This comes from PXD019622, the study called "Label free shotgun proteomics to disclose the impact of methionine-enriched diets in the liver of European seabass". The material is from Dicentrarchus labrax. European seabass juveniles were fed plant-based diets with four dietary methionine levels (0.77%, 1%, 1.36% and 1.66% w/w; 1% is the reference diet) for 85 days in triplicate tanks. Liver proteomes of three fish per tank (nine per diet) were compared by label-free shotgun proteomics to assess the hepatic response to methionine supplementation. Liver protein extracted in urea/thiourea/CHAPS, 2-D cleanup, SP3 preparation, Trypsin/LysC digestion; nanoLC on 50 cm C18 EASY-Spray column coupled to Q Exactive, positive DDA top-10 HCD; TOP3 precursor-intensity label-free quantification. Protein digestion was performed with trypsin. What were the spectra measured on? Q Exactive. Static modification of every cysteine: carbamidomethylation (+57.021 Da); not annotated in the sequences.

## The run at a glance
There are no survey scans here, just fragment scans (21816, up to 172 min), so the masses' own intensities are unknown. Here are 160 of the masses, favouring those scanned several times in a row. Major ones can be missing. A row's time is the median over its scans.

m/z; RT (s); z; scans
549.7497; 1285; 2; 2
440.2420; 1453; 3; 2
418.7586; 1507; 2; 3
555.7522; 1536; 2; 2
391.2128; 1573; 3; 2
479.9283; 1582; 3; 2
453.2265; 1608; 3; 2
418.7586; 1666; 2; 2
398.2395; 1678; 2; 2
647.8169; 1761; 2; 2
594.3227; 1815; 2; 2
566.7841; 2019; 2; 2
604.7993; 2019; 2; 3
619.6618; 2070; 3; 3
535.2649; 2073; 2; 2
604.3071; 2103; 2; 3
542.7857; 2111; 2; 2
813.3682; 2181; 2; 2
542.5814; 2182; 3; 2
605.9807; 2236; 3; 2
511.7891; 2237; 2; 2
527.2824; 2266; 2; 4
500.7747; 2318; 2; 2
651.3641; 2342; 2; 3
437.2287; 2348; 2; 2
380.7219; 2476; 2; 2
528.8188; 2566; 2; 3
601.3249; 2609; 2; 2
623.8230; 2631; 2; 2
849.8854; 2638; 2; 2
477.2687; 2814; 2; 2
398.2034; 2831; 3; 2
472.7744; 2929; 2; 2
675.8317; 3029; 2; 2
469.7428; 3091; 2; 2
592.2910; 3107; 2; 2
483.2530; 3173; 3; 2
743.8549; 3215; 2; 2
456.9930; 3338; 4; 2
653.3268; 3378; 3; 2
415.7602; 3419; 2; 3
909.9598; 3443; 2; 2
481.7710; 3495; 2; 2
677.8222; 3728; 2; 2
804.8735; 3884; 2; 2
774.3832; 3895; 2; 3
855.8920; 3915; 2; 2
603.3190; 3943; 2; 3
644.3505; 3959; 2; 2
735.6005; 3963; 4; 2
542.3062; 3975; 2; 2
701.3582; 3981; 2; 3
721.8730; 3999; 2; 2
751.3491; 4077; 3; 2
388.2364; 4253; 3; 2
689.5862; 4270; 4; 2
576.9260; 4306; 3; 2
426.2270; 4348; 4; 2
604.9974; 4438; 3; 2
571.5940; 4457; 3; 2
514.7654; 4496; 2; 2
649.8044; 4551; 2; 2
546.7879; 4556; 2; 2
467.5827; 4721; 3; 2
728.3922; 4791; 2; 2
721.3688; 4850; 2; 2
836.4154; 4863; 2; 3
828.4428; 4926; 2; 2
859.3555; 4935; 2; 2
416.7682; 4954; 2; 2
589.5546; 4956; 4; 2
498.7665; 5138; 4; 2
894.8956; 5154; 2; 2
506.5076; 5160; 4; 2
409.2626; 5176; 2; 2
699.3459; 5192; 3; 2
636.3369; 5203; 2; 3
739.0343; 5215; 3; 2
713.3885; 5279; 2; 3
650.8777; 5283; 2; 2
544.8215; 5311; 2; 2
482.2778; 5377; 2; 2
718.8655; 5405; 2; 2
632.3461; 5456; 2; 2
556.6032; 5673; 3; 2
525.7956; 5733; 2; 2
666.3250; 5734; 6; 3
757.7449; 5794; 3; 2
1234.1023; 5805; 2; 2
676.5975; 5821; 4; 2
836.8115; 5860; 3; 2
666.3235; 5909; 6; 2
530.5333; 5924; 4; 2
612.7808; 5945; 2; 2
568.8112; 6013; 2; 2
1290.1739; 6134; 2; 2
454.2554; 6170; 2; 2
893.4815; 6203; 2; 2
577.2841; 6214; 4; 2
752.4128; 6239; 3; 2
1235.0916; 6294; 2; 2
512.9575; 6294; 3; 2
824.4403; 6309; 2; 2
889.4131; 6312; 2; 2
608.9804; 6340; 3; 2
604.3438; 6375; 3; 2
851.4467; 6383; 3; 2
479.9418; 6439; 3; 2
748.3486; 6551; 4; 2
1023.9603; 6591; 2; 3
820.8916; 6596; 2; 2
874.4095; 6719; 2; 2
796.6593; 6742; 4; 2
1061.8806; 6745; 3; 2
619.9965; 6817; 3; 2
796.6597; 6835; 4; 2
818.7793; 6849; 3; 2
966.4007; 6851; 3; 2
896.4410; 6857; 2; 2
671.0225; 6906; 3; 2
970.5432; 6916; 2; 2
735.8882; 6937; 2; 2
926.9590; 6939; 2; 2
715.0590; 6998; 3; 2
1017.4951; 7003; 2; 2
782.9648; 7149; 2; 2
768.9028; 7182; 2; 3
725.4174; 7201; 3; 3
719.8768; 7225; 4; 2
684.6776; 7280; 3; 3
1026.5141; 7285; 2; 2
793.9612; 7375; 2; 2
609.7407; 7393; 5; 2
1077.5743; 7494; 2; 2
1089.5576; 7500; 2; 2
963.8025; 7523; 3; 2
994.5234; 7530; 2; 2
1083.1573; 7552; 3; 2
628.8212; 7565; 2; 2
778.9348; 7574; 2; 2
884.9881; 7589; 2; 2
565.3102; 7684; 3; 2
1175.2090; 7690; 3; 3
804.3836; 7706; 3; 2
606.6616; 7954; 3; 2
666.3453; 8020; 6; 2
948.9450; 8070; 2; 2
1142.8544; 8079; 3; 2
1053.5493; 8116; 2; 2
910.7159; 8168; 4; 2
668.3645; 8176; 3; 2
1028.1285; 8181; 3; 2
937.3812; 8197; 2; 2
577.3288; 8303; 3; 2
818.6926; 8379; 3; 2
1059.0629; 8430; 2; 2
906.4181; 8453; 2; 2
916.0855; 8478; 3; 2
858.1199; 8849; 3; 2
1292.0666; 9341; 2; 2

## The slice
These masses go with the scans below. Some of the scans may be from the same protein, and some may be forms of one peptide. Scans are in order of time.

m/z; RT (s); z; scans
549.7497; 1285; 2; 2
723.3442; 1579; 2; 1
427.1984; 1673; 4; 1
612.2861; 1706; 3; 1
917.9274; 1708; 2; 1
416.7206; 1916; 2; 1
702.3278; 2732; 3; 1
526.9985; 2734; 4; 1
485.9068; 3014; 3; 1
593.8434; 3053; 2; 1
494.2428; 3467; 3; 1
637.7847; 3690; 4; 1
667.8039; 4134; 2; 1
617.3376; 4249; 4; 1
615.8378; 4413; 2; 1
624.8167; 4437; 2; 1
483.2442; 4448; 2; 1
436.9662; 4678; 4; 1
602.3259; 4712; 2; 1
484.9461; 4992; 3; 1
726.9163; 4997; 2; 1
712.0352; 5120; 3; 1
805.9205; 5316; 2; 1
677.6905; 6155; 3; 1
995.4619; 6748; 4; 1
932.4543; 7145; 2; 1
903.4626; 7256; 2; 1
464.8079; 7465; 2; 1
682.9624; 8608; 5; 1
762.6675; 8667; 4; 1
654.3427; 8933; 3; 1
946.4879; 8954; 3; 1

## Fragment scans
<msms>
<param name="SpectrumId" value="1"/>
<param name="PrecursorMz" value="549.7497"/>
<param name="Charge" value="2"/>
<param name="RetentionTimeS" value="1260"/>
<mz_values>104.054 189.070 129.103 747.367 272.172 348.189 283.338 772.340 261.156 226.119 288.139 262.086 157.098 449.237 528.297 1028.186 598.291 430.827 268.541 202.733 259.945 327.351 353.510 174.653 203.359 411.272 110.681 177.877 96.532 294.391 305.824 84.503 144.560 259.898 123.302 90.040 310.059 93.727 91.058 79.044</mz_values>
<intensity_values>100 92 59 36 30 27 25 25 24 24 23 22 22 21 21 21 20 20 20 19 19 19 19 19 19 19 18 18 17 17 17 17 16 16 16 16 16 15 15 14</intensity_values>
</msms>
Putative peptide: MGVNM(ox)TTSNK
Match confidence: secure, 99%
Protein: Pyrroline-5-carboxylate reductase (pycr1b, A0A8C4GR59)
Peak assignments: 104.054 -> Imm-M; 189.070 -> b2; 129.103 -> y1-18; 747.367 -> y7-64; 348.189 -> y3; 261.156 -> y2; 288.139 -> b3; 449.237 -> y4

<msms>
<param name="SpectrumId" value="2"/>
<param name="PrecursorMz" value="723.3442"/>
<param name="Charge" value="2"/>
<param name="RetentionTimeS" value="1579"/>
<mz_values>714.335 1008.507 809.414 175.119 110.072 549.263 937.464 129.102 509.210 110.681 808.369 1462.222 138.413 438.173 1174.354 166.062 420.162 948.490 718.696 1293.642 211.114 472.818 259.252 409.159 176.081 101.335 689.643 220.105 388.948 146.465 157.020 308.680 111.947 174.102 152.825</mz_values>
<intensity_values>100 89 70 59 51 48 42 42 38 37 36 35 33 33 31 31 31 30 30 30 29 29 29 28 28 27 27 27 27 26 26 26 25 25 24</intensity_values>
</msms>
Putative peptide: EGGGHAQFITGTDR
Match confidence: probable, 90%
Protein: von Willebrand factor A domain-containing protein 5A (A0A8P4GGA4)
Peak assignments: 714.335 -> precursor-18^2+; 1008.507 -> y9; 809.414 -> y7; 175.119 -> y1; 110.072 -> Imm-H; 549.263 -> y5; 509.210 -> b6; 438.173 -> b5; 420.162 -> b5-18

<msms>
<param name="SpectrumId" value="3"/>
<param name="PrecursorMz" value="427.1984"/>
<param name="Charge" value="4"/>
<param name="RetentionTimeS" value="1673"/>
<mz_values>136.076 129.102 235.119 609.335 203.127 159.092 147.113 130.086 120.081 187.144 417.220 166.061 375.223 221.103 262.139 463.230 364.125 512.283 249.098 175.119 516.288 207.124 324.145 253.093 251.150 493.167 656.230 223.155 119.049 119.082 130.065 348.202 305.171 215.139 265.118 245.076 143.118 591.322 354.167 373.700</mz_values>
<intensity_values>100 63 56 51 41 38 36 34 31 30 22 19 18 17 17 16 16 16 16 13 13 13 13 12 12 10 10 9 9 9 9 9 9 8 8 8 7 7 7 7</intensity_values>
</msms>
Putative peptide: TQHDEYWHPHIDK
Match confidence: secure, 99%
Protein: 2-oxoglutarate and iron dependent oxygenase domain containing 3 (ogfod3, E6ZGI8)
Peak assignments: 136.076 -> Imm-Y; 129.102 -> y1-18; 609.335 -> y5; 159.092 -> Imm-W; 147.113 -> y1; 130.086 -> y1-17; 375.223 -> y3; 262.139 -> y2; 463.230 -> internal PHID; 512.283 -> y4; 348.202 -> internal PHI; 305.171 -> y5^2+; 591.322 -> y5-18; 373.700 -> y6^2+

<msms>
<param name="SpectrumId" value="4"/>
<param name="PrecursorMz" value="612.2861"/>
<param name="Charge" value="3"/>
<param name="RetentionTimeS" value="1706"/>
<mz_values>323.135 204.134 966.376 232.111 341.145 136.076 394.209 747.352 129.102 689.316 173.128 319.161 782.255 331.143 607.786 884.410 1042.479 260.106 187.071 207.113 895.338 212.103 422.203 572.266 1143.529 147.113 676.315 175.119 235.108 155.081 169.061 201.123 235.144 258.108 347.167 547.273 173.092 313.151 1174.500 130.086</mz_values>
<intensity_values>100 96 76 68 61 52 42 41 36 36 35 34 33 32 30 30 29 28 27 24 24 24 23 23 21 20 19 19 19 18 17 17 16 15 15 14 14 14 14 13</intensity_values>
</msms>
Putative peptide: EGATVYATGTHAEVEDGK
Match confidence: secure, 99%
Protein: Pyrroline-5-carboxylate reductase (pycr1b, A0A8C4GR59)
Peak assignments: 204.134 -> y2; 341.145 -> b4-18; 136.076 -> Imm-Y; 747.352 -> y7; 129.102 -> y1-18; 689.316 -> y13^2+; 173.128 -> internal TV-28; 319.161 -> y3; 607.786 -> y12^2+; 884.410 -> y8; 1042.479 -> y10; 187.071 -> b2; 207.113 -> internal YA-28; 572.266 -> y11^2+; 1143.529 -> y11; 147.113 -> y1; 676.315 -> y6; 235.108 -> internal YA; 155.081 -> internal AT-18; 169.061 -> b2-18; 201.123 -> internal TV; 258.108 -> b3; 547.273 -> y5; 173.092 -> internal AT; 130.086 -> y1-17

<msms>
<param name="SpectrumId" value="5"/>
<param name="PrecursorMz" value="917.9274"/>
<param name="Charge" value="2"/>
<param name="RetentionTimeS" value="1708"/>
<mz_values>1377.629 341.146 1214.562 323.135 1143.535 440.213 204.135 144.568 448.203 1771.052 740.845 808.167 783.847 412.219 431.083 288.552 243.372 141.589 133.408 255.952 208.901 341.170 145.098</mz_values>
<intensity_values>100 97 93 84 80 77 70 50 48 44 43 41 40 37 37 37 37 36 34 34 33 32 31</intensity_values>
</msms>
Putative peptide: EGATVYATGTHAEVEDGK
Match confidence: probable, 90%
Protein: Pyrroline-5-carboxylate reductase (pycr1b, A0A8C4GR59)
Peak assignments: 1377.629 -> y13; 341.146 -> b4-18; 1214.562 -> y12; 1143.535 -> y11; 440.213 -> b5-18; 204.135 -> y2; 448.203 -> y4

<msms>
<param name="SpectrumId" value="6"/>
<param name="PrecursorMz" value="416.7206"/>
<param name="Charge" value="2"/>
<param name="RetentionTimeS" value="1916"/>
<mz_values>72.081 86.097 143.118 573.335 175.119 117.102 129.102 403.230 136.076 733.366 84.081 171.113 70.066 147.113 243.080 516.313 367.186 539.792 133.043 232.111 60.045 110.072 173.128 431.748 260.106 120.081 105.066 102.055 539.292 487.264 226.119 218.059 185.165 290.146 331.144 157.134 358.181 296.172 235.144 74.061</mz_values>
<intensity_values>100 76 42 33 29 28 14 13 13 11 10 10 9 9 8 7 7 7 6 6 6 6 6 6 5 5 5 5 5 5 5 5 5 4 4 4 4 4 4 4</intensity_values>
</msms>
Putative peptide: VCGIIDR
Match confidence: secure, 99%
Protein: Eukaryotic translation initiation factor 3 subunit C (EIF3C, E6ZH39)
Peak assignments: 72.081 -> Imm-V; 86.097 -> Imm-L/I; 143.118 -> internal GI-28; 573.335 -> y5; 175.119 -> y1; 403.230 -> y3; 733.366 -> y6; 171.113 -> internal GI; 516.313 -> y4; 367.186 -> y6^2+; 133.043 -> Imm-C(cam); 232.111 -> a2; 260.106 -> b2; 218.059 -> internal CG; 290.146 -> y2; 331.144 -> internal CGI; 358.181 -> y6-18^2+

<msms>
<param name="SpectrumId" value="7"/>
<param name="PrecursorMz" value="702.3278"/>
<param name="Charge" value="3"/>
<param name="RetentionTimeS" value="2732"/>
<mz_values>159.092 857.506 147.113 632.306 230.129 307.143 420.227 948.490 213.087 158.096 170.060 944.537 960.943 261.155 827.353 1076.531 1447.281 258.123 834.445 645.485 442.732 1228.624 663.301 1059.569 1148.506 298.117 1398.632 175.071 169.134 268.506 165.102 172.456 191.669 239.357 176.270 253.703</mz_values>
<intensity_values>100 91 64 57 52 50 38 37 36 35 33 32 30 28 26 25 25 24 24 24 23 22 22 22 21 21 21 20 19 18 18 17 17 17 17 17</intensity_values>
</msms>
Putative peptide: WATNPHHLVEQCPDICK
Match confidence: probable, 90%
Protein: Synaptophysin like 1 (SYPL1, E6ZFJ4)
Peak assignments: 159.092 -> Imm-W; 147.113 -> y1; 632.306 -> y5; 230.129 -> a2; 307.143 -> y2; 420.227 -> y3; 827.353 -> b7-17; 258.123 -> b2; 1148.506 -> y9

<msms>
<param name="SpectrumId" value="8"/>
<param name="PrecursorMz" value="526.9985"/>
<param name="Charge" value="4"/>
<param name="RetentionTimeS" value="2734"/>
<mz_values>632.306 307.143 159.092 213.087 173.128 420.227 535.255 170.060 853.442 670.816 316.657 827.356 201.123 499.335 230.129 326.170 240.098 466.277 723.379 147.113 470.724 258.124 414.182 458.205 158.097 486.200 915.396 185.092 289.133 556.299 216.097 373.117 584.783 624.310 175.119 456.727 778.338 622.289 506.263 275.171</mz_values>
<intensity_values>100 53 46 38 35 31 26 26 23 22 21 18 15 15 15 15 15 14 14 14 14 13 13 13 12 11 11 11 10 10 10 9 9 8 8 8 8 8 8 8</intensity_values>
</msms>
The same neutral mass as scan 7, in a different charge state and at about the same time. Shared peaks include scan 7's b2, y1, y2, y3 and y5.
Putative peptide: WATNPHHLVEQCPDICK
Match confidence: probable, 90%
Protein: Synaptophysin like 1 (SYPL1, E6ZFJ4)
Peak assignments: 632.306 -> y5; 307.143 -> y2; 159.092 -> Imm-W; 213.087 -> internal PD; 420.227 -> y3; 535.255 -> y4; 316.657 -> y5^2+; 827.356 -> b7-17; 230.129 -> a2; 326.170 -> internal PDI; 147.113 -> y1; 470.724 -> b8-17^2+; 258.124 -> b2; 414.182 -> b7-17^2+; 486.200 -> internal CPDI; 185.092 -> internal PD-28; 289.133 -> y2-18; 216.097 -> internal TN; 373.117 -> internal CPD; 584.783 -> b10-17^2+; 622.289 -> y10-18^2+

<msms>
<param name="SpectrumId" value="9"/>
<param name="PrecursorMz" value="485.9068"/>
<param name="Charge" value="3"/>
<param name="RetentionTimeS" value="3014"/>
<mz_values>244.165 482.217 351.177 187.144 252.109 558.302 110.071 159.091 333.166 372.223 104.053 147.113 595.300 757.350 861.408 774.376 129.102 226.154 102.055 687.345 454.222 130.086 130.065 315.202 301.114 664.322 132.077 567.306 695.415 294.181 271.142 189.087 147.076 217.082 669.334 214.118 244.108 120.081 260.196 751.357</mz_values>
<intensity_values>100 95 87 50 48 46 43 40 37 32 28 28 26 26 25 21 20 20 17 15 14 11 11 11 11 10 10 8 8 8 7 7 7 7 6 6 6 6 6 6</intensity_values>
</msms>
Putative peptide: HNVMISSEWGAPK
Match confidence: secure, 99%
Protein: Methanethiol oxidase (selenbp1, A0A8C4DN00)
Peak assignments: 244.165 -> y2; 482.217 -> b4; 351.177 -> b3; 252.109 -> b2; 558.302 -> y5; 110.071 -> Imm-H; 159.091 -> Imm-W; 333.166 -> b3-18; 372.223 -> y4; 104.053 -> Imm-M; 147.113 -> y1; 595.300 -> b5; 757.350 -> y7-17; 861.408 -> y8; 774.376 -> y7; 129.102 -> y1-18; 226.154 -> y2-18; 102.055 -> Imm-E; 687.345 -> y6; 454.222 -> a4; 130.086 -> y1-17; 315.202 -> y3; 664.322 -> b6-18; 567.306 -> a5; 271.142 -> y5-17^2+; 189.087 -> internal SE-28; 217.082 -> internal SE; 669.334 -> y6-18; 214.118 -> internal NV; 244.108 -> internal WG; 751.357 -> b7-18

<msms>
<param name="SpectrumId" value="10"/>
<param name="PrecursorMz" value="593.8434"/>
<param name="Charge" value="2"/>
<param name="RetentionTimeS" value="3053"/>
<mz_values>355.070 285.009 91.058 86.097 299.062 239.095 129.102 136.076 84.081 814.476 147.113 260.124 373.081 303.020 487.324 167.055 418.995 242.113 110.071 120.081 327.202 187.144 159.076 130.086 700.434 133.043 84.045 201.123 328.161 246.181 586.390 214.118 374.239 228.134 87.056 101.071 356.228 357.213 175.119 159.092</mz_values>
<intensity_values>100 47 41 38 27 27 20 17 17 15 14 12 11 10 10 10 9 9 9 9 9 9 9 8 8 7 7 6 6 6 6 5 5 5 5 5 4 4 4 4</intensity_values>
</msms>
Putative peptide: TGTINNVIQVK
Match confidence: secure, 99%
Protein: Protein kinase, AMP-activated, beta 1 non-catalytic subunit, b (prkab1b, A0A8C4F5D9)
Peak assignments: 86.097 -> Imm-L/I; 129.102 -> y1-18; 84.081 -> Imm-K-17; 814.476 -> y7; 147.113 -> y1; 260.124 -> b3; 487.324 -> y4; 242.113 -> b3-18; 327.202 -> internal NVI; 159.076 -> b2; 130.086 -> y1-17; 700.434 -> y6; 84.045 -> Imm-Q-17; 328.161 -> internal NNV; 246.181 -> y2; 586.390 -> y5; 374.239 -> y3; 87.056 -> Imm-N; 101.071 -> Imm-Q; 356.228 -> y3-18; 357.213 -> y3-17

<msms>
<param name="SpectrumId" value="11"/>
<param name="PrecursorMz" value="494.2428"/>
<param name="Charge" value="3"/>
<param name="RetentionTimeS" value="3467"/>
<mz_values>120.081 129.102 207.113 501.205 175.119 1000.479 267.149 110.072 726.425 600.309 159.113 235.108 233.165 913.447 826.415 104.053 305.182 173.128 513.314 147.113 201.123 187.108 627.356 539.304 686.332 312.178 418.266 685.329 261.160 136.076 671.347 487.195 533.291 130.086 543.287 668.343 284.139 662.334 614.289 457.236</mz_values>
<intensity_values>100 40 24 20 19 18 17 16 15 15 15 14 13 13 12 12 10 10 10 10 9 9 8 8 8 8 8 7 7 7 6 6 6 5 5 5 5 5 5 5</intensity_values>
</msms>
Putative peptide: VSFFSSGTENLHR
Match confidence: secure, 99%
Protein: 2-oxoglutarate and iron dependent oxygenase domain containing 3 (ogfod3, E6ZGI8)
Peak assignments: 120.081 -> Imm-F; 207.113 -> internal SF-28; 175.119 -> y1; 1000.479 -> y9; 110.072 -> Imm-H; 159.113 -> a2; 235.108 -> internal SF; 913.447 -> y8; 826.415 -> y7; 187.108 -> b2; 539.304 -> y4; 312.178 -> y2; 668.343 -> y5
Likely co-fragmented peptide: VVHSFDMEDIGTK, charge 3, m/z 493.24; its peaks: 147.113 -> y1; 305.182 -> y3; 418.266 -> y4; 533.291 -> y5; 662.334 -> y6; 685.329 -> b6

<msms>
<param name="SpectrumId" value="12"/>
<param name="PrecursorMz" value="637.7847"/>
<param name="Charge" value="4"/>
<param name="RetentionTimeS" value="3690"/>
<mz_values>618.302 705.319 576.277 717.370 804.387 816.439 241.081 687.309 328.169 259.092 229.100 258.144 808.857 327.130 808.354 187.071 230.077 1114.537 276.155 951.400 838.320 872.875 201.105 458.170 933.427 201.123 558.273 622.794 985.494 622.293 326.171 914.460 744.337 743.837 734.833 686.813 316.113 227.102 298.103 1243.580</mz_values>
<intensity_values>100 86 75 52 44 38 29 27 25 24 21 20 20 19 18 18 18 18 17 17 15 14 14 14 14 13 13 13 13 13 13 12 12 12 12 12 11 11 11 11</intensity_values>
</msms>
Putative peptide: KERLEEEAEEEGGEEVEGGWEK
Match confidence: probable, 90%
Protein: Eukaryotic translation initiation factor 3 subunit C (EIF3C, E6ZH39)
Peak assignments: 705.319 -> y6; 576.277 -> y5; 804.387 -> y7; 241.081 -> internal EE-18; 687.309 -> y6-18; 259.092 -> internal EE; 258.144 -> b2; 808.857 -> b14^2+ iso1; 808.354 -> b14^2+; 187.071 -> internal EG; 1114.537 -> b9; 276.155 -> y2; 872.875 -> b15^2+; 933.427 -> y8; 622.794 -> b10^2+ iso1; 985.494 -> b8; 622.293 -> b10^2+; 914.460 -> b7; 744.337 -> b13^2+ iso1; 743.837 -> b13^2+; 734.833 -> b13-18^2+; 686.813 -> b11^2+; 316.113 -> internal EEG; 298.103 -> internal EEG-18; 1243.580 -> b10

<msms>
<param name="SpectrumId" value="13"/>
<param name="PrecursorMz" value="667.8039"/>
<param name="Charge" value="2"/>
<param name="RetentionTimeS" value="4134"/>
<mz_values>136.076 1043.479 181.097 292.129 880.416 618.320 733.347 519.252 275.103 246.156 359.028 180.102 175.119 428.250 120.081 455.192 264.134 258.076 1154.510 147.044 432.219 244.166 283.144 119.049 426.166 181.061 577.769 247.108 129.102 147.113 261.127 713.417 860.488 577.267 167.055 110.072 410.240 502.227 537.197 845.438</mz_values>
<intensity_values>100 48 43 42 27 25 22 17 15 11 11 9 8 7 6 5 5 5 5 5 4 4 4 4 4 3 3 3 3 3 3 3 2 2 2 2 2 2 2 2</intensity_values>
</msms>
Putative peptide: YQYFDVSGEAR
Match confidence: secure, 99%
Protein: Galectin (lgals2b, A0A8P4G5Y8)
Peak assignments: 136.076 -> Imm-Y; 1043.479 -> y9; 292.129 -> b2; 880.416 -> y8; 618.320 -> y6; 733.347 -> y7; 519.252 -> y5; 275.103 -> b2-17; 246.156 -> y2; 175.119 -> y1; 120.081 -> Imm-F; 455.192 -> b3; 264.134 -> a2; 1154.510 -> y10-17; 432.219 -> y4; 426.166 -> internal YFD; 577.769 -> y10-18^2+ iso1; 577.267 -> y10-18^2+; 502.227 -> y5-17

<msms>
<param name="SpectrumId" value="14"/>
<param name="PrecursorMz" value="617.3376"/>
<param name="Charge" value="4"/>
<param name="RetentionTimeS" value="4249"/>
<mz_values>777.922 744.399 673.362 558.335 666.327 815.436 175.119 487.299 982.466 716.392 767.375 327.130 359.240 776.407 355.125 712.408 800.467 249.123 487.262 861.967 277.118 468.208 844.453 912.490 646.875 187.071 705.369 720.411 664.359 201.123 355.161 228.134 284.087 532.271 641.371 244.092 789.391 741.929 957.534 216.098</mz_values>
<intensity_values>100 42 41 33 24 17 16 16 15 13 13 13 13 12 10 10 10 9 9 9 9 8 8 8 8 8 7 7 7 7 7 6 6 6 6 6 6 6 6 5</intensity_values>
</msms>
Putative peptide: VQLRPTVRPASSFDPAADAQALR
Match confidence: secure, 99%
Protein: Annexin (anxa6, A0A8C4HNU9)
Peak assignments: 777.922 -> b14^2+; 744.399 -> y7; 673.362 -> y6; 558.335 -> y5; 815.436 -> y8; 175.119 -> y1; 487.299 -> y4; 359.240 -> y3; 861.967 -> b16^2+; 912.490 -> y9; 646.875 -> b12^2+; 187.071 -> internal AD; 720.411 -> b13^2+; 201.123 -> internal TV; 355.161 -> internal DPAA; 228.134 -> b2
Likely co-fragmented peptide: EFIQALAQGEK, charge 2, m/z 617.33; its peaks: 277.118 -> b2; 532.271 -> y5; 716.392 -> y7; 844.453 -> y8; 957.534 -> y9

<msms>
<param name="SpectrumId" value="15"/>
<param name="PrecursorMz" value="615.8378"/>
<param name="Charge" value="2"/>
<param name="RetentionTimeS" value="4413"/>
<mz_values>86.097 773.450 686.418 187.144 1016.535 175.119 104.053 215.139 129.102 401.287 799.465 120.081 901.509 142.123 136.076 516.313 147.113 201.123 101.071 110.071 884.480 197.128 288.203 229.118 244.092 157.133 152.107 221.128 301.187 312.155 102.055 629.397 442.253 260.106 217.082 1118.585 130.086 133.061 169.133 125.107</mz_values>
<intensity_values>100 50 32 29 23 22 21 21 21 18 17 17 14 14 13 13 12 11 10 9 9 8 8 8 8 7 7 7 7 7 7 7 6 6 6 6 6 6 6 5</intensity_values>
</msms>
Putative peptide: LTDQSGLDIIR
Match confidence: secure, 99%
Protein: Large ribosomal subunit protein mL43 (MRPL43, E6ZHX4)
Peak assignments: 86.097 -> Imm-L/I; 773.450 -> y7; 686.418 -> y6; 187.144 -> a2; 1016.535 -> y9; 175.119 -> y1; 215.139 -> b2; 401.287 -> y3; 901.509 -> y8; 516.313 -> y4; 201.123 -> internal LD-28; 101.071 -> Imm-Q; 884.480 -> y8-17; 197.128 -> b2-18; 288.203 -> y2; 229.118 -> internal LD; 244.092 -> internal DQ; 312.155 -> b3-18; 629.397 -> y5; 442.253 -> y8-18^2+; 217.082 -> internal TD

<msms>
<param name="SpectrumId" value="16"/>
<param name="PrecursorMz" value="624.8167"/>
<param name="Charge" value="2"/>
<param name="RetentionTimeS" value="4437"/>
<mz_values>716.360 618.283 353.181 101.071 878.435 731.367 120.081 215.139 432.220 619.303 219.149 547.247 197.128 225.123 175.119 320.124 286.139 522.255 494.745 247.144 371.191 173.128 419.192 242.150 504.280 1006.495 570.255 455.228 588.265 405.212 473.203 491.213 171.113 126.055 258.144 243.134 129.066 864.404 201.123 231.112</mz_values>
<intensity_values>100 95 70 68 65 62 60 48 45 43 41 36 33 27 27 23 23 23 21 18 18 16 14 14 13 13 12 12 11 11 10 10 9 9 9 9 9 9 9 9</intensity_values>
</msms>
Putative peptide: ELQFLADQER
Match confidence: secure, 99%
Protein: Pyrroline-5-carboxylate reductase (pycr1b, A0A8C4GR59)
Peak assignments: 618.283 -> y5; 353.181 -> b3-18; 101.071 -> Imm-Q; 878.435 -> y7; 731.367 -> y6; 120.081 -> Imm-F; 215.139 -> a2; 432.220 -> y3; 547.247 -> y4; 225.123 -> b2-18; 175.119 -> y1; 494.745 -> y8-18^2+; 371.191 -> b3; 242.150 -> internal LQ; 1006.495 -> y8; 243.134 -> b2

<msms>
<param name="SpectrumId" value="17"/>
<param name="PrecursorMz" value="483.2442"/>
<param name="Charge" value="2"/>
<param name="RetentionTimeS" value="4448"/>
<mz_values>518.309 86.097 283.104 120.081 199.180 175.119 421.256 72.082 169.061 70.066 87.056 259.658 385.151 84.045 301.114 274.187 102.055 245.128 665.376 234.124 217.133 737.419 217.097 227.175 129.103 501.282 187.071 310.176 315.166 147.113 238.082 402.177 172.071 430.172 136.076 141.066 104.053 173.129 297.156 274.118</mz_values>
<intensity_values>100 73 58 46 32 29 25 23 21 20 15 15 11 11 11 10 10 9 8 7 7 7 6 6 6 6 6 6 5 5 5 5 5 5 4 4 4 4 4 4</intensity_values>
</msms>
Putative peptide: EGNFPFVR
Match confidence: secure, 99%
Protein: Galectin (lgals2b, A0A8P4G5Y8)
Peak assignments: 518.309 -> y4; 283.104 -> b3-18; 120.081 -> Imm-F; 175.119 -> y1; 421.256 -> y3; 72.082 -> Imm-V; 169.061 -> b2-18; 70.066 -> Imm-P; 87.056 -> Imm-N; 259.658 -> y4^2+; 84.045 -> Imm-E-18; 301.114 -> b3; 274.187 -> y2; 102.055 -> a1; 245.128 -> internal FP; 665.376 -> y5; 217.133 -> internal FP-28; 501.282 -> y4-17; 187.071 -> b2; 172.071 -> internal GN; 430.172 -> b4-18

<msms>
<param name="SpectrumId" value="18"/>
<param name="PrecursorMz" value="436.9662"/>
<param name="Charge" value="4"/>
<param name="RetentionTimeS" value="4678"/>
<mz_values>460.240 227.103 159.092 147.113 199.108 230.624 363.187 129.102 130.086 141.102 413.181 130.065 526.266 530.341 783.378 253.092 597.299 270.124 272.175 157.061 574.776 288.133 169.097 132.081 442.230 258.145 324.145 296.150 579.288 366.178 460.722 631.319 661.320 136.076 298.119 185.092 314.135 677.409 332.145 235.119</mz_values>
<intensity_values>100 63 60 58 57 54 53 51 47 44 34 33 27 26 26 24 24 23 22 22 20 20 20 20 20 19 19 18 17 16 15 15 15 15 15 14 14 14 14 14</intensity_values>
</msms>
Putative peptide: APEWLLDHWHPSEK
Match confidence: secure, 99%
Protein: NADH dehydrogenase [ubiquinone] 1 beta subcomplex subunit 9 (ndufb9, A0A8C4NWD4)
Peak assignments: 460.240 -> y4; 227.103 -> internal PE; 159.092 -> Imm-W; 147.113 -> y1; 199.108 -> internal PE-28; 230.624 -> y4^2+; 363.187 -> y3; 129.102 -> y1-18; 130.086 -> y1-17; 141.102 -> a2; 413.181 -> internal PEW; 526.266 -> internal PEWL; 783.378 -> y6; 253.092 -> internal DH; 597.299 -> b5; 574.776 -> b9^2+; 169.097 -> b2; 442.230 -> y4-18; 258.145 -> y2-18; 324.145 -> internal HW; 296.150 -> internal HW-28; 579.288 -> b5-18; 366.178 -> internal LDH; 460.722 -> y7^2+; 631.319 -> y10^2+; 185.092 -> internal PS; 314.135 -> internal PSE; 235.119 -> internal HP

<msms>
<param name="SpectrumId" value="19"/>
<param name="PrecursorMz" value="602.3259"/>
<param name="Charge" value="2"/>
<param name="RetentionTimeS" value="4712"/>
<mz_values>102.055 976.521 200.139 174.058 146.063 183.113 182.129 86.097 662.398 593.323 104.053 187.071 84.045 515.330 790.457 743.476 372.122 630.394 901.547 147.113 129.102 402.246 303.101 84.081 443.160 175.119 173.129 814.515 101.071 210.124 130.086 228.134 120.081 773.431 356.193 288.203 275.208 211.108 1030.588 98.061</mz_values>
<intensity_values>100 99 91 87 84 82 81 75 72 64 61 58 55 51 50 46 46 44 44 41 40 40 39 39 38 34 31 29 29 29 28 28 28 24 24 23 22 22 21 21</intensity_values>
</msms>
Putative peptide: QVGEQFLNIR
Match confidence: secure, 99%
Protein: Ubiquinol-cytochrome c reductase core protein 2b (uqcrc2b, A0A8C4GX92)
Peak assignments: 102.055 -> Imm-E; 976.521 -> y8; 200.139 -> a2; 86.097 -> Imm-L/I; 662.398 -> y5; 593.323 -> precursor-18^2+; 84.045 -> Imm-E-18; 515.330 -> y4; 790.457 -> y6; 402.246 -> y3; 175.119 -> y1; 101.071 -> a1; 210.124 -> b2-18; 228.134 -> b2; 120.081 -> Imm-F; 773.431 -> y6-17; 288.203 -> y2; 211.108 -> b2-17

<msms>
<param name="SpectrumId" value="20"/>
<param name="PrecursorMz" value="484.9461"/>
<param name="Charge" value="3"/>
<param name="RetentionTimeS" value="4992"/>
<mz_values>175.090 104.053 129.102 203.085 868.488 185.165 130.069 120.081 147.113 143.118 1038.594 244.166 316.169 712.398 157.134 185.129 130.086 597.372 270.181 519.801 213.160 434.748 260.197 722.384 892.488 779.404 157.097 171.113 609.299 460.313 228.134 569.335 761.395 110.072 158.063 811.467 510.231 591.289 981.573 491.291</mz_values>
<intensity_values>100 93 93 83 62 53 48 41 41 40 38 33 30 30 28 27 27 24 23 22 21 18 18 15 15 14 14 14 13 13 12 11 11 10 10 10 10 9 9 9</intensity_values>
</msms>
Putative peptide: MALVGLGVDHTVLK
Match confidence: secure, 99%
Protein: Ubiquinol-cytochrome c reductase core protein 2b (uqcrc2b, A0A8C4GX92)
Peak assignments: 175.090 -> a2; 104.053 -> Imm-M; 129.102 -> y1-18; 203.085 -> b2; 868.488 -> y8; 185.165 -> internal LV-28; 147.113 -> y1; 143.118 -> internal GL-28; 1038.594 -> y10; 316.169 -> b3; 712.398 -> y6; 157.134 -> internal AL-28; 185.129 -> internal AL; 130.086 -> y1-17; 597.372 -> y5; 270.181 -> internal LVG; 519.801 -> y10^2+; 213.160 -> internal LV; 434.748 -> y8^2+; 260.197 -> y2; 157.097 -> internal VG; 171.113 -> internal GL; 460.313 -> y4; 228.134 -> internal GLG; 569.335 -> y11^2+; 110.072 -> Imm-H; 811.467 -> y7; 981.573 -> y9; 491.291 -> y9^2+

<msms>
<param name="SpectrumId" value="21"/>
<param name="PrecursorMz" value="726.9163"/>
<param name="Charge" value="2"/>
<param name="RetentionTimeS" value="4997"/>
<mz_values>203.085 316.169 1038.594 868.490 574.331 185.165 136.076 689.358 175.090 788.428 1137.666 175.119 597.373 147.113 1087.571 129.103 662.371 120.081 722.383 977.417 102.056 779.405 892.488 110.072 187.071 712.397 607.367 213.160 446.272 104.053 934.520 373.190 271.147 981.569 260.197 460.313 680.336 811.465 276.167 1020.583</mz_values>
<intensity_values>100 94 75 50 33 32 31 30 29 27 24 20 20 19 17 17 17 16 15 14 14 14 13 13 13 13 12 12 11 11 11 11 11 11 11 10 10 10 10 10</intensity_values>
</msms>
Same neutral mass as scan 20, at another charge and at about the same time. The peaks in common include that scan's y2, y4, y5, y6, y7, y8, y9 and y10.
Putative peptide: MALVGLGVDHTVLK
Match confidence: secure, 99%
Protein: Ubiquinol-cytochrome c reductase core protein 2b (uqcrc2b, A0A8C4GX92)
Peak assignments: 203.085 -> b2; 316.169 -> b3; 1038.594 -> y10; 868.490 -> y8; 185.165 -> internal LV-28; 175.090 -> a2; 1137.666 -> y11; 597.373 -> y5; 147.113 -> y1; 129.103 -> y1-18; 110.072 -> Imm-H; 712.397 -> y6; 213.160 -> internal LV; 104.053 -> Imm-M; 981.569 -> y9; 260.197 -> y2; 460.313 -> y4; 811.465 -> y7; 1020.583 -> y10-18
Likely co-fragmented peptide: RESTEEGSTLGELVDQGITR, charge 3, m/z 726.36; its peaks: 175.119 -> y1; 276.167 -> y2; 446.272 -> y4; 574.331 -> y5; 689.358 -> y6; 788.428 -> y7; 977.417 -> b9; 1087.571 -> y10

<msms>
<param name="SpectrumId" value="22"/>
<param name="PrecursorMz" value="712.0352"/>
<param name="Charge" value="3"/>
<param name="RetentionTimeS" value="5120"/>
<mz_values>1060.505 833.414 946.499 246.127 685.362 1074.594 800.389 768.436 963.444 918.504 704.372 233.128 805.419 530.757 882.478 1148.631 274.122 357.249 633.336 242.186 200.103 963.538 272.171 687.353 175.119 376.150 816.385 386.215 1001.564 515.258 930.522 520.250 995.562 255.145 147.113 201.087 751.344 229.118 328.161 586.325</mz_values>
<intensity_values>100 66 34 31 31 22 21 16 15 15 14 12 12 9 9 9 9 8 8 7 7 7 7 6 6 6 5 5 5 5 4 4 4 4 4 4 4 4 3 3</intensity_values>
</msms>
Putative peptide: RDFTLAELKPYDGLENPR
Match confidence: secure, 99%
Protein: Membrane-associated progesterone receptor component 1 (pgrmc1, A0A8P4KEQ8)
Peak assignments: 1060.505 -> y9; 833.414 -> b7; 946.499 -> b8; 685.362 -> y6; 1074.594 -> b9; 800.389 -> y7; 963.444 -> y8; 918.504 -> a8; 704.372 -> b6; 805.419 -> a7; 530.757 -> y9^2+; 633.336 -> b5; 242.186 -> internal LK; 272.171 -> y2; 175.119 -> y1; 376.150 -> internal PYD; 816.385 -> b7-17; 386.215 -> y3; 515.258 -> y4; 520.250 -> b4; 255.145 -> y2-17; 201.087 -> internal AE; 586.325 -> b10^2+

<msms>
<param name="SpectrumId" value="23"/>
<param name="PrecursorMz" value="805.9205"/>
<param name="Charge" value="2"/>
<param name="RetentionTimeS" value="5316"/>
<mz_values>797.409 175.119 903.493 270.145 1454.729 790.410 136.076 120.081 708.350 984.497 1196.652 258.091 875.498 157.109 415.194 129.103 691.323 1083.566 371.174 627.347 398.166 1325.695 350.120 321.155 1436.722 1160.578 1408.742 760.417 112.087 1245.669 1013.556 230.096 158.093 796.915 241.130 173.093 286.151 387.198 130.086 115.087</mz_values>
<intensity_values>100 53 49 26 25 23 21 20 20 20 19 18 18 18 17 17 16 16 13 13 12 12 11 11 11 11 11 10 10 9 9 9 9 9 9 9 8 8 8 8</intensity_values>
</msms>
Putative peptide: REEIVYLPCIYR
Match confidence: secure, 99%
Protein: Methanethiol oxidase (selenbp1, A0A8C4DN00)
Peak assignments: 797.409 -> precursor-17^2+; 175.119 -> y1; 903.493 -> b7; 1454.729 -> y11; 790.410 -> b6; 136.076 -> Imm-Y; 708.350 -> y5; 984.497 -> y7; 1196.652 -> y9; 258.091 -> internal PC; 875.498 -> a7; 157.109 -> y1-18; 415.194 -> b3; 691.323 -> y5-17; 1083.566 -> y8; 371.174 -> internal LPC; 627.347 -> b5; 398.166 -> b3-17; 1325.695 -> y10; 321.155 -> y2-17; 1436.722 -> b11; 1160.578 -> b9; 112.087 -> Imm-R-17; 230.096 -> internal PC-28; 158.093 -> y1-17; 796.915 -> precursor-18^2+; 286.151 -> b2; 387.198 -> a3

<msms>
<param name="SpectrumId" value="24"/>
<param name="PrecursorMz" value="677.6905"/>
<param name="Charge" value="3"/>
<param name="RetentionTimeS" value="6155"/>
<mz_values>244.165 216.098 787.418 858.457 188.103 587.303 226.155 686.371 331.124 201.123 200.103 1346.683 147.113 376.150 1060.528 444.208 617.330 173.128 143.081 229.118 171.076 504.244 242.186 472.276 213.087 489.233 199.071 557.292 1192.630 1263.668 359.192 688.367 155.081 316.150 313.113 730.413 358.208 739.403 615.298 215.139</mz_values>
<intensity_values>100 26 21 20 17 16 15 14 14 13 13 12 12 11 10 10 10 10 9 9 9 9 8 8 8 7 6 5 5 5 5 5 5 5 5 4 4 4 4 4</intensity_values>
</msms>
Putative peptide: NTDILKPDYLATVDIDPK
Match confidence: secure, 99%
Protein: Methanethiol oxidase (selenbp1, A0A8C4DN00)
Peak assignments: 244.165 -> y2; 216.098 -> b2; 787.418 -> y7; 858.457 -> y8; 188.103 -> a2; 587.303 -> y5; 226.155 -> y2-18; 686.371 -> y6; 331.124 -> b3; 201.123 -> internal TV; 1346.683 -> y12; 147.113 -> y1; 376.150 -> internal PDY; 1060.528 -> b9; 444.208 -> b4; 173.128 -> internal TV-28; 229.118 -> internal DI; 504.244 -> internal KPDY; 242.186 -> internal LK; 472.276 -> y4; 213.087 -> internal PD; 489.233 -> internal PDYL; 199.071 -> b2-17; 557.292 -> b5; 359.192 -> y3; 316.150 -> internal TVD; 313.113 -> b3-18

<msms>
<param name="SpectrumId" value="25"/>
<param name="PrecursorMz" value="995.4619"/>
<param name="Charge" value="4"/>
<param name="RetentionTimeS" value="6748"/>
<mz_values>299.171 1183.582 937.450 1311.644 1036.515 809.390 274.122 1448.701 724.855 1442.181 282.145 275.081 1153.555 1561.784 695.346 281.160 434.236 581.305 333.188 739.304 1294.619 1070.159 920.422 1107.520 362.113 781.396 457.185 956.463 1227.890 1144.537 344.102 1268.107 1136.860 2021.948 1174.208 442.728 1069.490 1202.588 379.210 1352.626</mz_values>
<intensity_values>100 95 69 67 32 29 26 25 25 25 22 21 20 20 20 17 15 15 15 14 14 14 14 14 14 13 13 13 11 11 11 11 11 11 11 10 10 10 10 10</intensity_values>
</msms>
Putative peptide: NALCNSLYCPNHMVGNIQSEDLHQFVQNNFTSAR
Match confidence: secure, 99%
Protein: Ubiquinol-cytochrome c reductase core protein 2b (uqcrc2b, A0A8C4GX92)
Peak assignments: 299.171 -> b3; 1183.582 -> y10; 937.450 -> y8; 1311.644 -> y11; 1036.515 -> y9; 809.390 -> y7; 274.122 -> internal LC; 1448.701 -> y12; 724.855 -> y12^2+; 1442.181 -> y25^2+; 282.145 -> b3-17; 275.081 -> internal CN; 1561.784 -> y13; 695.346 -> y6; 281.160 -> b3-18; 434.236 -> y4; 581.305 -> y5; 333.188 -> y3; 1294.619 -> y11-17; 920.422 -> y8-17; 362.113 -> internal CNS; 781.396 -> y13^2+; 1144.537 -> y20-17^2+; 344.102 -> internal CNS-18; 1268.107 -> y22^2+; 1174.208 -> y30^3+; 1069.490 -> y27^3+; 1202.588 -> y21^2+; 379.210 -> internal LHQ

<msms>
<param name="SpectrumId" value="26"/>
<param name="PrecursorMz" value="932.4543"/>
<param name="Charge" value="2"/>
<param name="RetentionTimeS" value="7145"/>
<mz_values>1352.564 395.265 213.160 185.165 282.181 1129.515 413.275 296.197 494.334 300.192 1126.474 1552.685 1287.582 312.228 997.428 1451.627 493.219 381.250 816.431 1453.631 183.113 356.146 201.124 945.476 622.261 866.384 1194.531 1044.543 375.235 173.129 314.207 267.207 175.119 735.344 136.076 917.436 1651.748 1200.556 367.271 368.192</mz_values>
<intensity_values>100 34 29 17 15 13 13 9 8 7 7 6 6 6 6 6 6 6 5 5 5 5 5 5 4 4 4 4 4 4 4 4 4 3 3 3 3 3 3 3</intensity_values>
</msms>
Putative peptide: IVVTVPEEMMLEACSR
Match confidence: secure, 99%
Protein: Tyrosine aminotransferase (tat, A0A8P4G758)
Peak assignments: 1352.564 -> y11; 395.265 -> b4-18; 213.160 -> b2; 185.165 -> a2; 282.181 -> internal VVT-18; 413.275 -> b4; 494.334 -> b5-18; 300.192 -> internal VVT; 1126.474 -> y9; 1552.685 -> y13; 312.228 -> b3; 997.428 -> y8; 1451.627 -> y12; 493.219 -> y4; 183.113 -> internal VT-18; 356.146 -> internal PEE; 201.124 -> internal VT; 622.261 -> y5; 866.384 -> y7; 173.129 -> internal VT-28; 175.119 -> y1; 735.344 -> y6; 1651.748 -> y14

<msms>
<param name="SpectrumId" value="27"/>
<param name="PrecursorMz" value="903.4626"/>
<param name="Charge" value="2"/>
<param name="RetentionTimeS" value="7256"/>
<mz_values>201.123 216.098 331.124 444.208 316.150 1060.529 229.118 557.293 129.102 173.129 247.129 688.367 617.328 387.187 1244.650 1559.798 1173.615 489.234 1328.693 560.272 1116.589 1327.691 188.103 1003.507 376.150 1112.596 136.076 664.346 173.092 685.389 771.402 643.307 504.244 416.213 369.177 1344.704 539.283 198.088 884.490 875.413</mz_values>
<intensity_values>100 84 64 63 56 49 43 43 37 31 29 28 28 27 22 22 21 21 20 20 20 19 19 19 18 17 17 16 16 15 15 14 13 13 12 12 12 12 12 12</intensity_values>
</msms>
Relative to scan 24, the neutral mass is about 225.14 Da lighter. Recurring here: scan 24's b2, b3, b4, b5 and b9.
Putative peptide: NTDILKPDYLATVDID
Match confidence: secure, 99%
Protein: Methanethiol oxidase (selenbp1, A0A8C4DN00)
Peak assignments: 201.123 -> internal TV; 216.098 -> b2; 331.124 -> b3; 444.208 -> b4; 316.150 -> internal TVD; 1060.529 -> b9; 229.118 -> y2-18; 557.293 -> b5; 173.129 -> internal TV-28; 247.129 -> y2; 387.187 -> internal ATVD; 1244.650 -> b11; 1559.798 -> b14; 1173.615 -> b10; 489.234 -> internal PDYL; 1328.693 -> b12-18 iso1; 560.272 -> internal PDYLA; 1327.691 -> b12-18; 188.103 -> a2; 376.150 -> internal PDY; 136.076 -> Imm-Y; 664.346 -> b12-18^2+; 173.092 -> internal AT; 685.389 -> b6; 771.402 -> b14-18^2+; 504.244 -> internal KPDY; 416.213 -> a4; 1344.704 -> y12-18; 539.283 -> b5-18; 198.088 -> b2-18

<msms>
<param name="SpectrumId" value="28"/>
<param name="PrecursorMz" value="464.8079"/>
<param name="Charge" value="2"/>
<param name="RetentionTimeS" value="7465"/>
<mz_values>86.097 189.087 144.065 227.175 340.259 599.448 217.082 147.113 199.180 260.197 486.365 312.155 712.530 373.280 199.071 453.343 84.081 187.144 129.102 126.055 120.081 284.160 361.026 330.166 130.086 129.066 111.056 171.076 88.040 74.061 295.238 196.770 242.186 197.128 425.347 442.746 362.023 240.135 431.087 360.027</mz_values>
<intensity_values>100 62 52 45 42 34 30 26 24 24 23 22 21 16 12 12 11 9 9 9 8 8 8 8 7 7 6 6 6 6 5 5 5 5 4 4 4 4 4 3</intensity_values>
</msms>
Putative peptide: DTLLLLLK
Match confidence: secure, 99%
Protein: von Willebrand factor A domain-containing protein 5A (A0A8P4GGA4)
Peak assignments: 86.097 -> Imm-L/I; 189.087 -> a2; 227.175 -> internal LL; 340.259 -> internal LLL; 599.448 -> y5; 217.082 -> b2; 147.113 -> y1; 199.180 -> internal LL-28; 260.197 -> y2; 486.365 -> y4; 312.155 -> b3-18; 712.530 -> y6; 373.280 -> y3; 199.071 -> b2-18; 453.343 -> internal LLLL; 84.081 -> Imm-K-17; 129.102 -> y1-18; 330.166 -> b3; 130.086 -> y1-17; 88.040 -> a1; 74.061 -> Imm-T; 242.186 -> y2-18

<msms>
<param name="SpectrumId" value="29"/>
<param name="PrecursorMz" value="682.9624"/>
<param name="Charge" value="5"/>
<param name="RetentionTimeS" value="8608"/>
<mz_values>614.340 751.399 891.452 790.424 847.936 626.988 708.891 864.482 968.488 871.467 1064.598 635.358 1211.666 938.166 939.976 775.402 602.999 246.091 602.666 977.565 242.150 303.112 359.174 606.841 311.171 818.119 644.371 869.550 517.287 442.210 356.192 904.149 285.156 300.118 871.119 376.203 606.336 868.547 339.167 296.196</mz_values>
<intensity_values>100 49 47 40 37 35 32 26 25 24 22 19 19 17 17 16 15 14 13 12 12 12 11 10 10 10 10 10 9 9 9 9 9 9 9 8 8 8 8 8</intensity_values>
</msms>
Putative peptide: not identified

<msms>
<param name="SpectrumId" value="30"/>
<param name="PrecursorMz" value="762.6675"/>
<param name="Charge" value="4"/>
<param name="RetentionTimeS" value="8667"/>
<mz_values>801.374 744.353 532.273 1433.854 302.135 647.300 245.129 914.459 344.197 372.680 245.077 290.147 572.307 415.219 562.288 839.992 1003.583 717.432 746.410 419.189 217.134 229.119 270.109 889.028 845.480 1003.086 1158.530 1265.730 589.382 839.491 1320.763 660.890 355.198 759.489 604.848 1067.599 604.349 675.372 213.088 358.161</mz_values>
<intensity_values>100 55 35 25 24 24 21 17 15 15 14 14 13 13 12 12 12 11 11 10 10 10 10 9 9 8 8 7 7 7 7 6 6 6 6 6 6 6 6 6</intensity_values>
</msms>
Putative peptide: SDVLFLAVKPHIIPFVLDEIGPDIEDR
Match confidence: secure, 99%
Protein: Pyrroline-5-carboxylate reductase (pycr1b, A0A8C4GR59)
Peak assignments: 801.374 -> y7; 744.353 -> y6; 532.273 -> y4; 1433.854 -> b13; 302.135 -> b3; 647.300 -> y5; 245.129 -> internal PF; 914.459 -> y8; 344.197 -> internal PFV; 372.680 -> y6^2+; 245.077 -> internal DE; 290.147 -> y2; 572.307 -> internal PFVLD; 415.219 -> b4; 562.288 -> b5; 839.992 -> b15^2+ iso1; 1003.583 -> b18^2+ iso1; 717.432 -> b13^2+; 746.410 -> b7; 419.189 -> y3; 217.134 -> internal PF-28; 229.119 -> internal LD; 270.109 -> internal GPD; 889.028 -> b16^2+; 845.480 -> b8; 1003.086 -> b18^2+; 1158.530 -> y10; 839.491 -> b15^2+; 1320.763 -> b12; 660.890 -> b12^2+; 604.848 -> b11^2+ iso1; 1067.599 -> b19^2+; 604.349 -> b11^2+; 675.372 -> b6; 213.088 -> internal PD; 358.161 -> internal LDE

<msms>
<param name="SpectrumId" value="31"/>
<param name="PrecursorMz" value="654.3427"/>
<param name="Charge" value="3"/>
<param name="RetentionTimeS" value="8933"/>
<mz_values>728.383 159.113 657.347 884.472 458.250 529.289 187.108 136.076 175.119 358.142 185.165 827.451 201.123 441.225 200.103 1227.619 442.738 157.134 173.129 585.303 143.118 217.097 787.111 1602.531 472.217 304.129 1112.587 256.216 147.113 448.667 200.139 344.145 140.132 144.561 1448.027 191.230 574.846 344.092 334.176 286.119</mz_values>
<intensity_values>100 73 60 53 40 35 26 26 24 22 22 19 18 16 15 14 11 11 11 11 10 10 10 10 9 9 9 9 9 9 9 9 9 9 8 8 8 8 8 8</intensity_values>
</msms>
Putative peptide: SVFSSILDDLGVAQAPWR
Match confidence: secure, 99%
Protein: Carbamoyl-phosphate synthase [ammonia], mitochondrial (cps1, A0A8C4GJF9)
Peak assignments: 728.383 -> y6; 159.113 -> a2; 657.347 -> y5; 884.472 -> y8; 458.250 -> y3; 529.289 -> y4; 187.108 -> b2; 175.119 -> y1; 827.451 -> y7; 201.123 -> internal SI; 441.225 -> y3-17; 200.103 -> internal AQ; 1227.619 -> y11; 442.738 -> y8^2+; 173.129 -> internal SI-28; 1112.587 -> y10; 344.145 -> internal LDD; 334.176 -> b3

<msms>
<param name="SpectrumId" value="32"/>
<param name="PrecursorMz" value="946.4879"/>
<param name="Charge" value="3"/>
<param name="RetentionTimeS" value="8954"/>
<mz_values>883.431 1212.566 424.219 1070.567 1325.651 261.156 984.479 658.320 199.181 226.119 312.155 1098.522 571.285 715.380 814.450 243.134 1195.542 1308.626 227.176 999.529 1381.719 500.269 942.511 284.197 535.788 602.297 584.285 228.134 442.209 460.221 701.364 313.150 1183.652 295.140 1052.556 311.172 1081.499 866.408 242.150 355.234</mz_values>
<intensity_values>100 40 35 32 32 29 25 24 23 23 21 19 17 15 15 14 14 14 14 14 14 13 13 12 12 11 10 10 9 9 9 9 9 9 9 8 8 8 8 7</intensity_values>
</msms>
Putative peptide: ILGACSIVQGALESILNNTPQSFYNK
Match confidence: secure, 99%
Protein: Tyrosine aminotransferase (tat, A0A8P4G758)
Peak assignments: 883.431 -> y7; 1212.566 -> y10; 424.219 -> y3; 1070.567 -> b11; 1325.651 -> y11; 261.156 -> y2; 984.479 -> y8; 658.320 -> y5; 199.181 -> a2; 226.119 -> internal PQ; 1098.522 -> y9; 571.285 -> y4; 715.380 -> b7; 814.450 -> b8; 243.134 -> internal LE; 1195.542 -> y10-17; 1308.626 -> y11-17; 227.176 -> b2; 999.529 -> b10; 1381.719 -> b14-18; 942.511 -> b9; 284.197 -> b3; 602.297 -> b6; 584.285 -> b6-18; 228.134 -> internal VQ; 460.221 -> internal CSIV; 313.150 -> internal NTP; 1183.652 -> b12; 295.140 -> internal NTP-18; 1052.556 -> b11-18; 1081.499 -> y9-17; 866.408 -> y7-17; 242.150 -> internal LGA; 355.234 -> b4

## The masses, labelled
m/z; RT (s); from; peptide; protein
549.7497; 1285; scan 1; MGVNM(ox)TTSNK; pycr1b
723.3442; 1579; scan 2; EGGGHAQFITGTDR; von Willebrand factor A domain-containing protein 5A (A0A8P4GGA4)
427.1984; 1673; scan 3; TQHDEYWHPHIDK; ogfod3
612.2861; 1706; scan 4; EGATVYATGTHAEVEDGK; pycr1b
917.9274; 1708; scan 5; EGATVYATGTHAEVEDGK; pycr1b
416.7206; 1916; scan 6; VCGIIDR; EIF3C
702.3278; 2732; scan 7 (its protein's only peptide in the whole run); WATNPHHLVEQCPDICK; SYPL1 (rests on one peptide)
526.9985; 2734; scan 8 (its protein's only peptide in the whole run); WATNPHHLVEQCPDICK; SYPL1 (rests on one peptide)
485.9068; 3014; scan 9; HNVMISSEWGAPK; selenbp1
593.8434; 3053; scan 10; TGTINNVIQVK; prkab1b
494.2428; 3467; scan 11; VSFFSSGTENLHR; ogfod3
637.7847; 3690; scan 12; KERLEEEAEEEGGEEVEGGWEK; EIF3C
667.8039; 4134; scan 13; YQYFDVSGEAR; lgals2b
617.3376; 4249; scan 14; VQLRPTVRPASSFDPAADAQALR; anxa6
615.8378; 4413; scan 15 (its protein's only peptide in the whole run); LTDQSGLDIIR; MRPL43 (rests on one peptide)
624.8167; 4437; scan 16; ELQFLADQER; pycr1b
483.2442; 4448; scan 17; EGNFPFVR; lgals2b
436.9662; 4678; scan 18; APEWLLDHWHPSEK; ndufb9
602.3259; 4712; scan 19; QVGEQFLNIR; uqcrc2b
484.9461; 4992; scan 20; MALVGLGVDHTVLK; uqcrc2b
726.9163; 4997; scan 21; MALVGLGVDHTVLK; uqcrc2b
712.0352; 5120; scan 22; RDFTLAELKPYDGLENPR; pgrmc1
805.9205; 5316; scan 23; REEIVYLPCIYR; selenbp1
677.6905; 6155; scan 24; NTDILKPDYLATVDIDPK; selenbp1
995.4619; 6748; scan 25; NALCNSLYCPNHMVGNIQSEDLHQFVQNNFTSAR; uqcrc2b
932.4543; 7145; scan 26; IVVTVPEEMMLEACSR; tat
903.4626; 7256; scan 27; NTDILKPDYLATVDID; selenbp1
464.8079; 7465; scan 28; DTLLLLLK; von Willebrand factor A domain-containing protein 5A (A0A8P4GGA4)
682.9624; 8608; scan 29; unassigned; -
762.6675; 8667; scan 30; SDVLFLAVKPHIIPFVLDEIGPDIEDR; pycr1b
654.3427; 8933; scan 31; SVFSSILDDLGVAQAPWR; cps1
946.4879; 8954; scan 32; ILGACSIVQGALESILNNTPQSFYNK; tat

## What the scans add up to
- Scans 1, 4, 5, 16 and 30: 4 peptides of Pyrroline-5-carboxylate reductase (pycr1b, A0A8C4GR59). These scans cover residues 62-71, 77-103, 144-161 and 281-290 of its 337 residues.
- Scans 2 and 28: 2 peptides of von Willebrand factor A domain-containing protein 5A (A0A8P4GGA4). These scans cover residues 307-314 and 432-445 of its 763 residues.
- Scans 3 and 11: 2 peptides of 2-oxoglutarate and iron dependent oxygenase domain containing 3 (ogfod3, E6ZGI8). These scans cover residues 218-230 and 274-286 of its 321 residues.
- Scans 6 and 12: 2 peptides of Eukaryotic translation initiation factor 3 subunit C (EIF3C, E6ZH39). These scans cover residues 283-304 and 480-486 of its 938 residues.
- Scans 9, 23, 24 and 27: 4 peptides of Methanethiol oxidase (selenbp1, A0A8C4DN00). These scans cover residues 38-67 and 211-223 of its 488 residues.
- Scans 13 and 17: 2 peptides of Galectin (lgals2b, A0A8P4G5Y8). These scans cover residues 71-78 and 114-124 of its 131 residues.
- Scans 19, 20, 21 and 25: 3 peptides of Ubiquinol-cytochrome c reductase core protein 2b (uqcrc2b, A0A8C4GX92). These scans cover residues 190-247 of its 459 residues.
- Scans 26 and 32: 2 peptides of Tyrosine aminotransferase (tat, A0A8P4G758). These scans cover residues 337-362 and 439-454 of its 475 residues.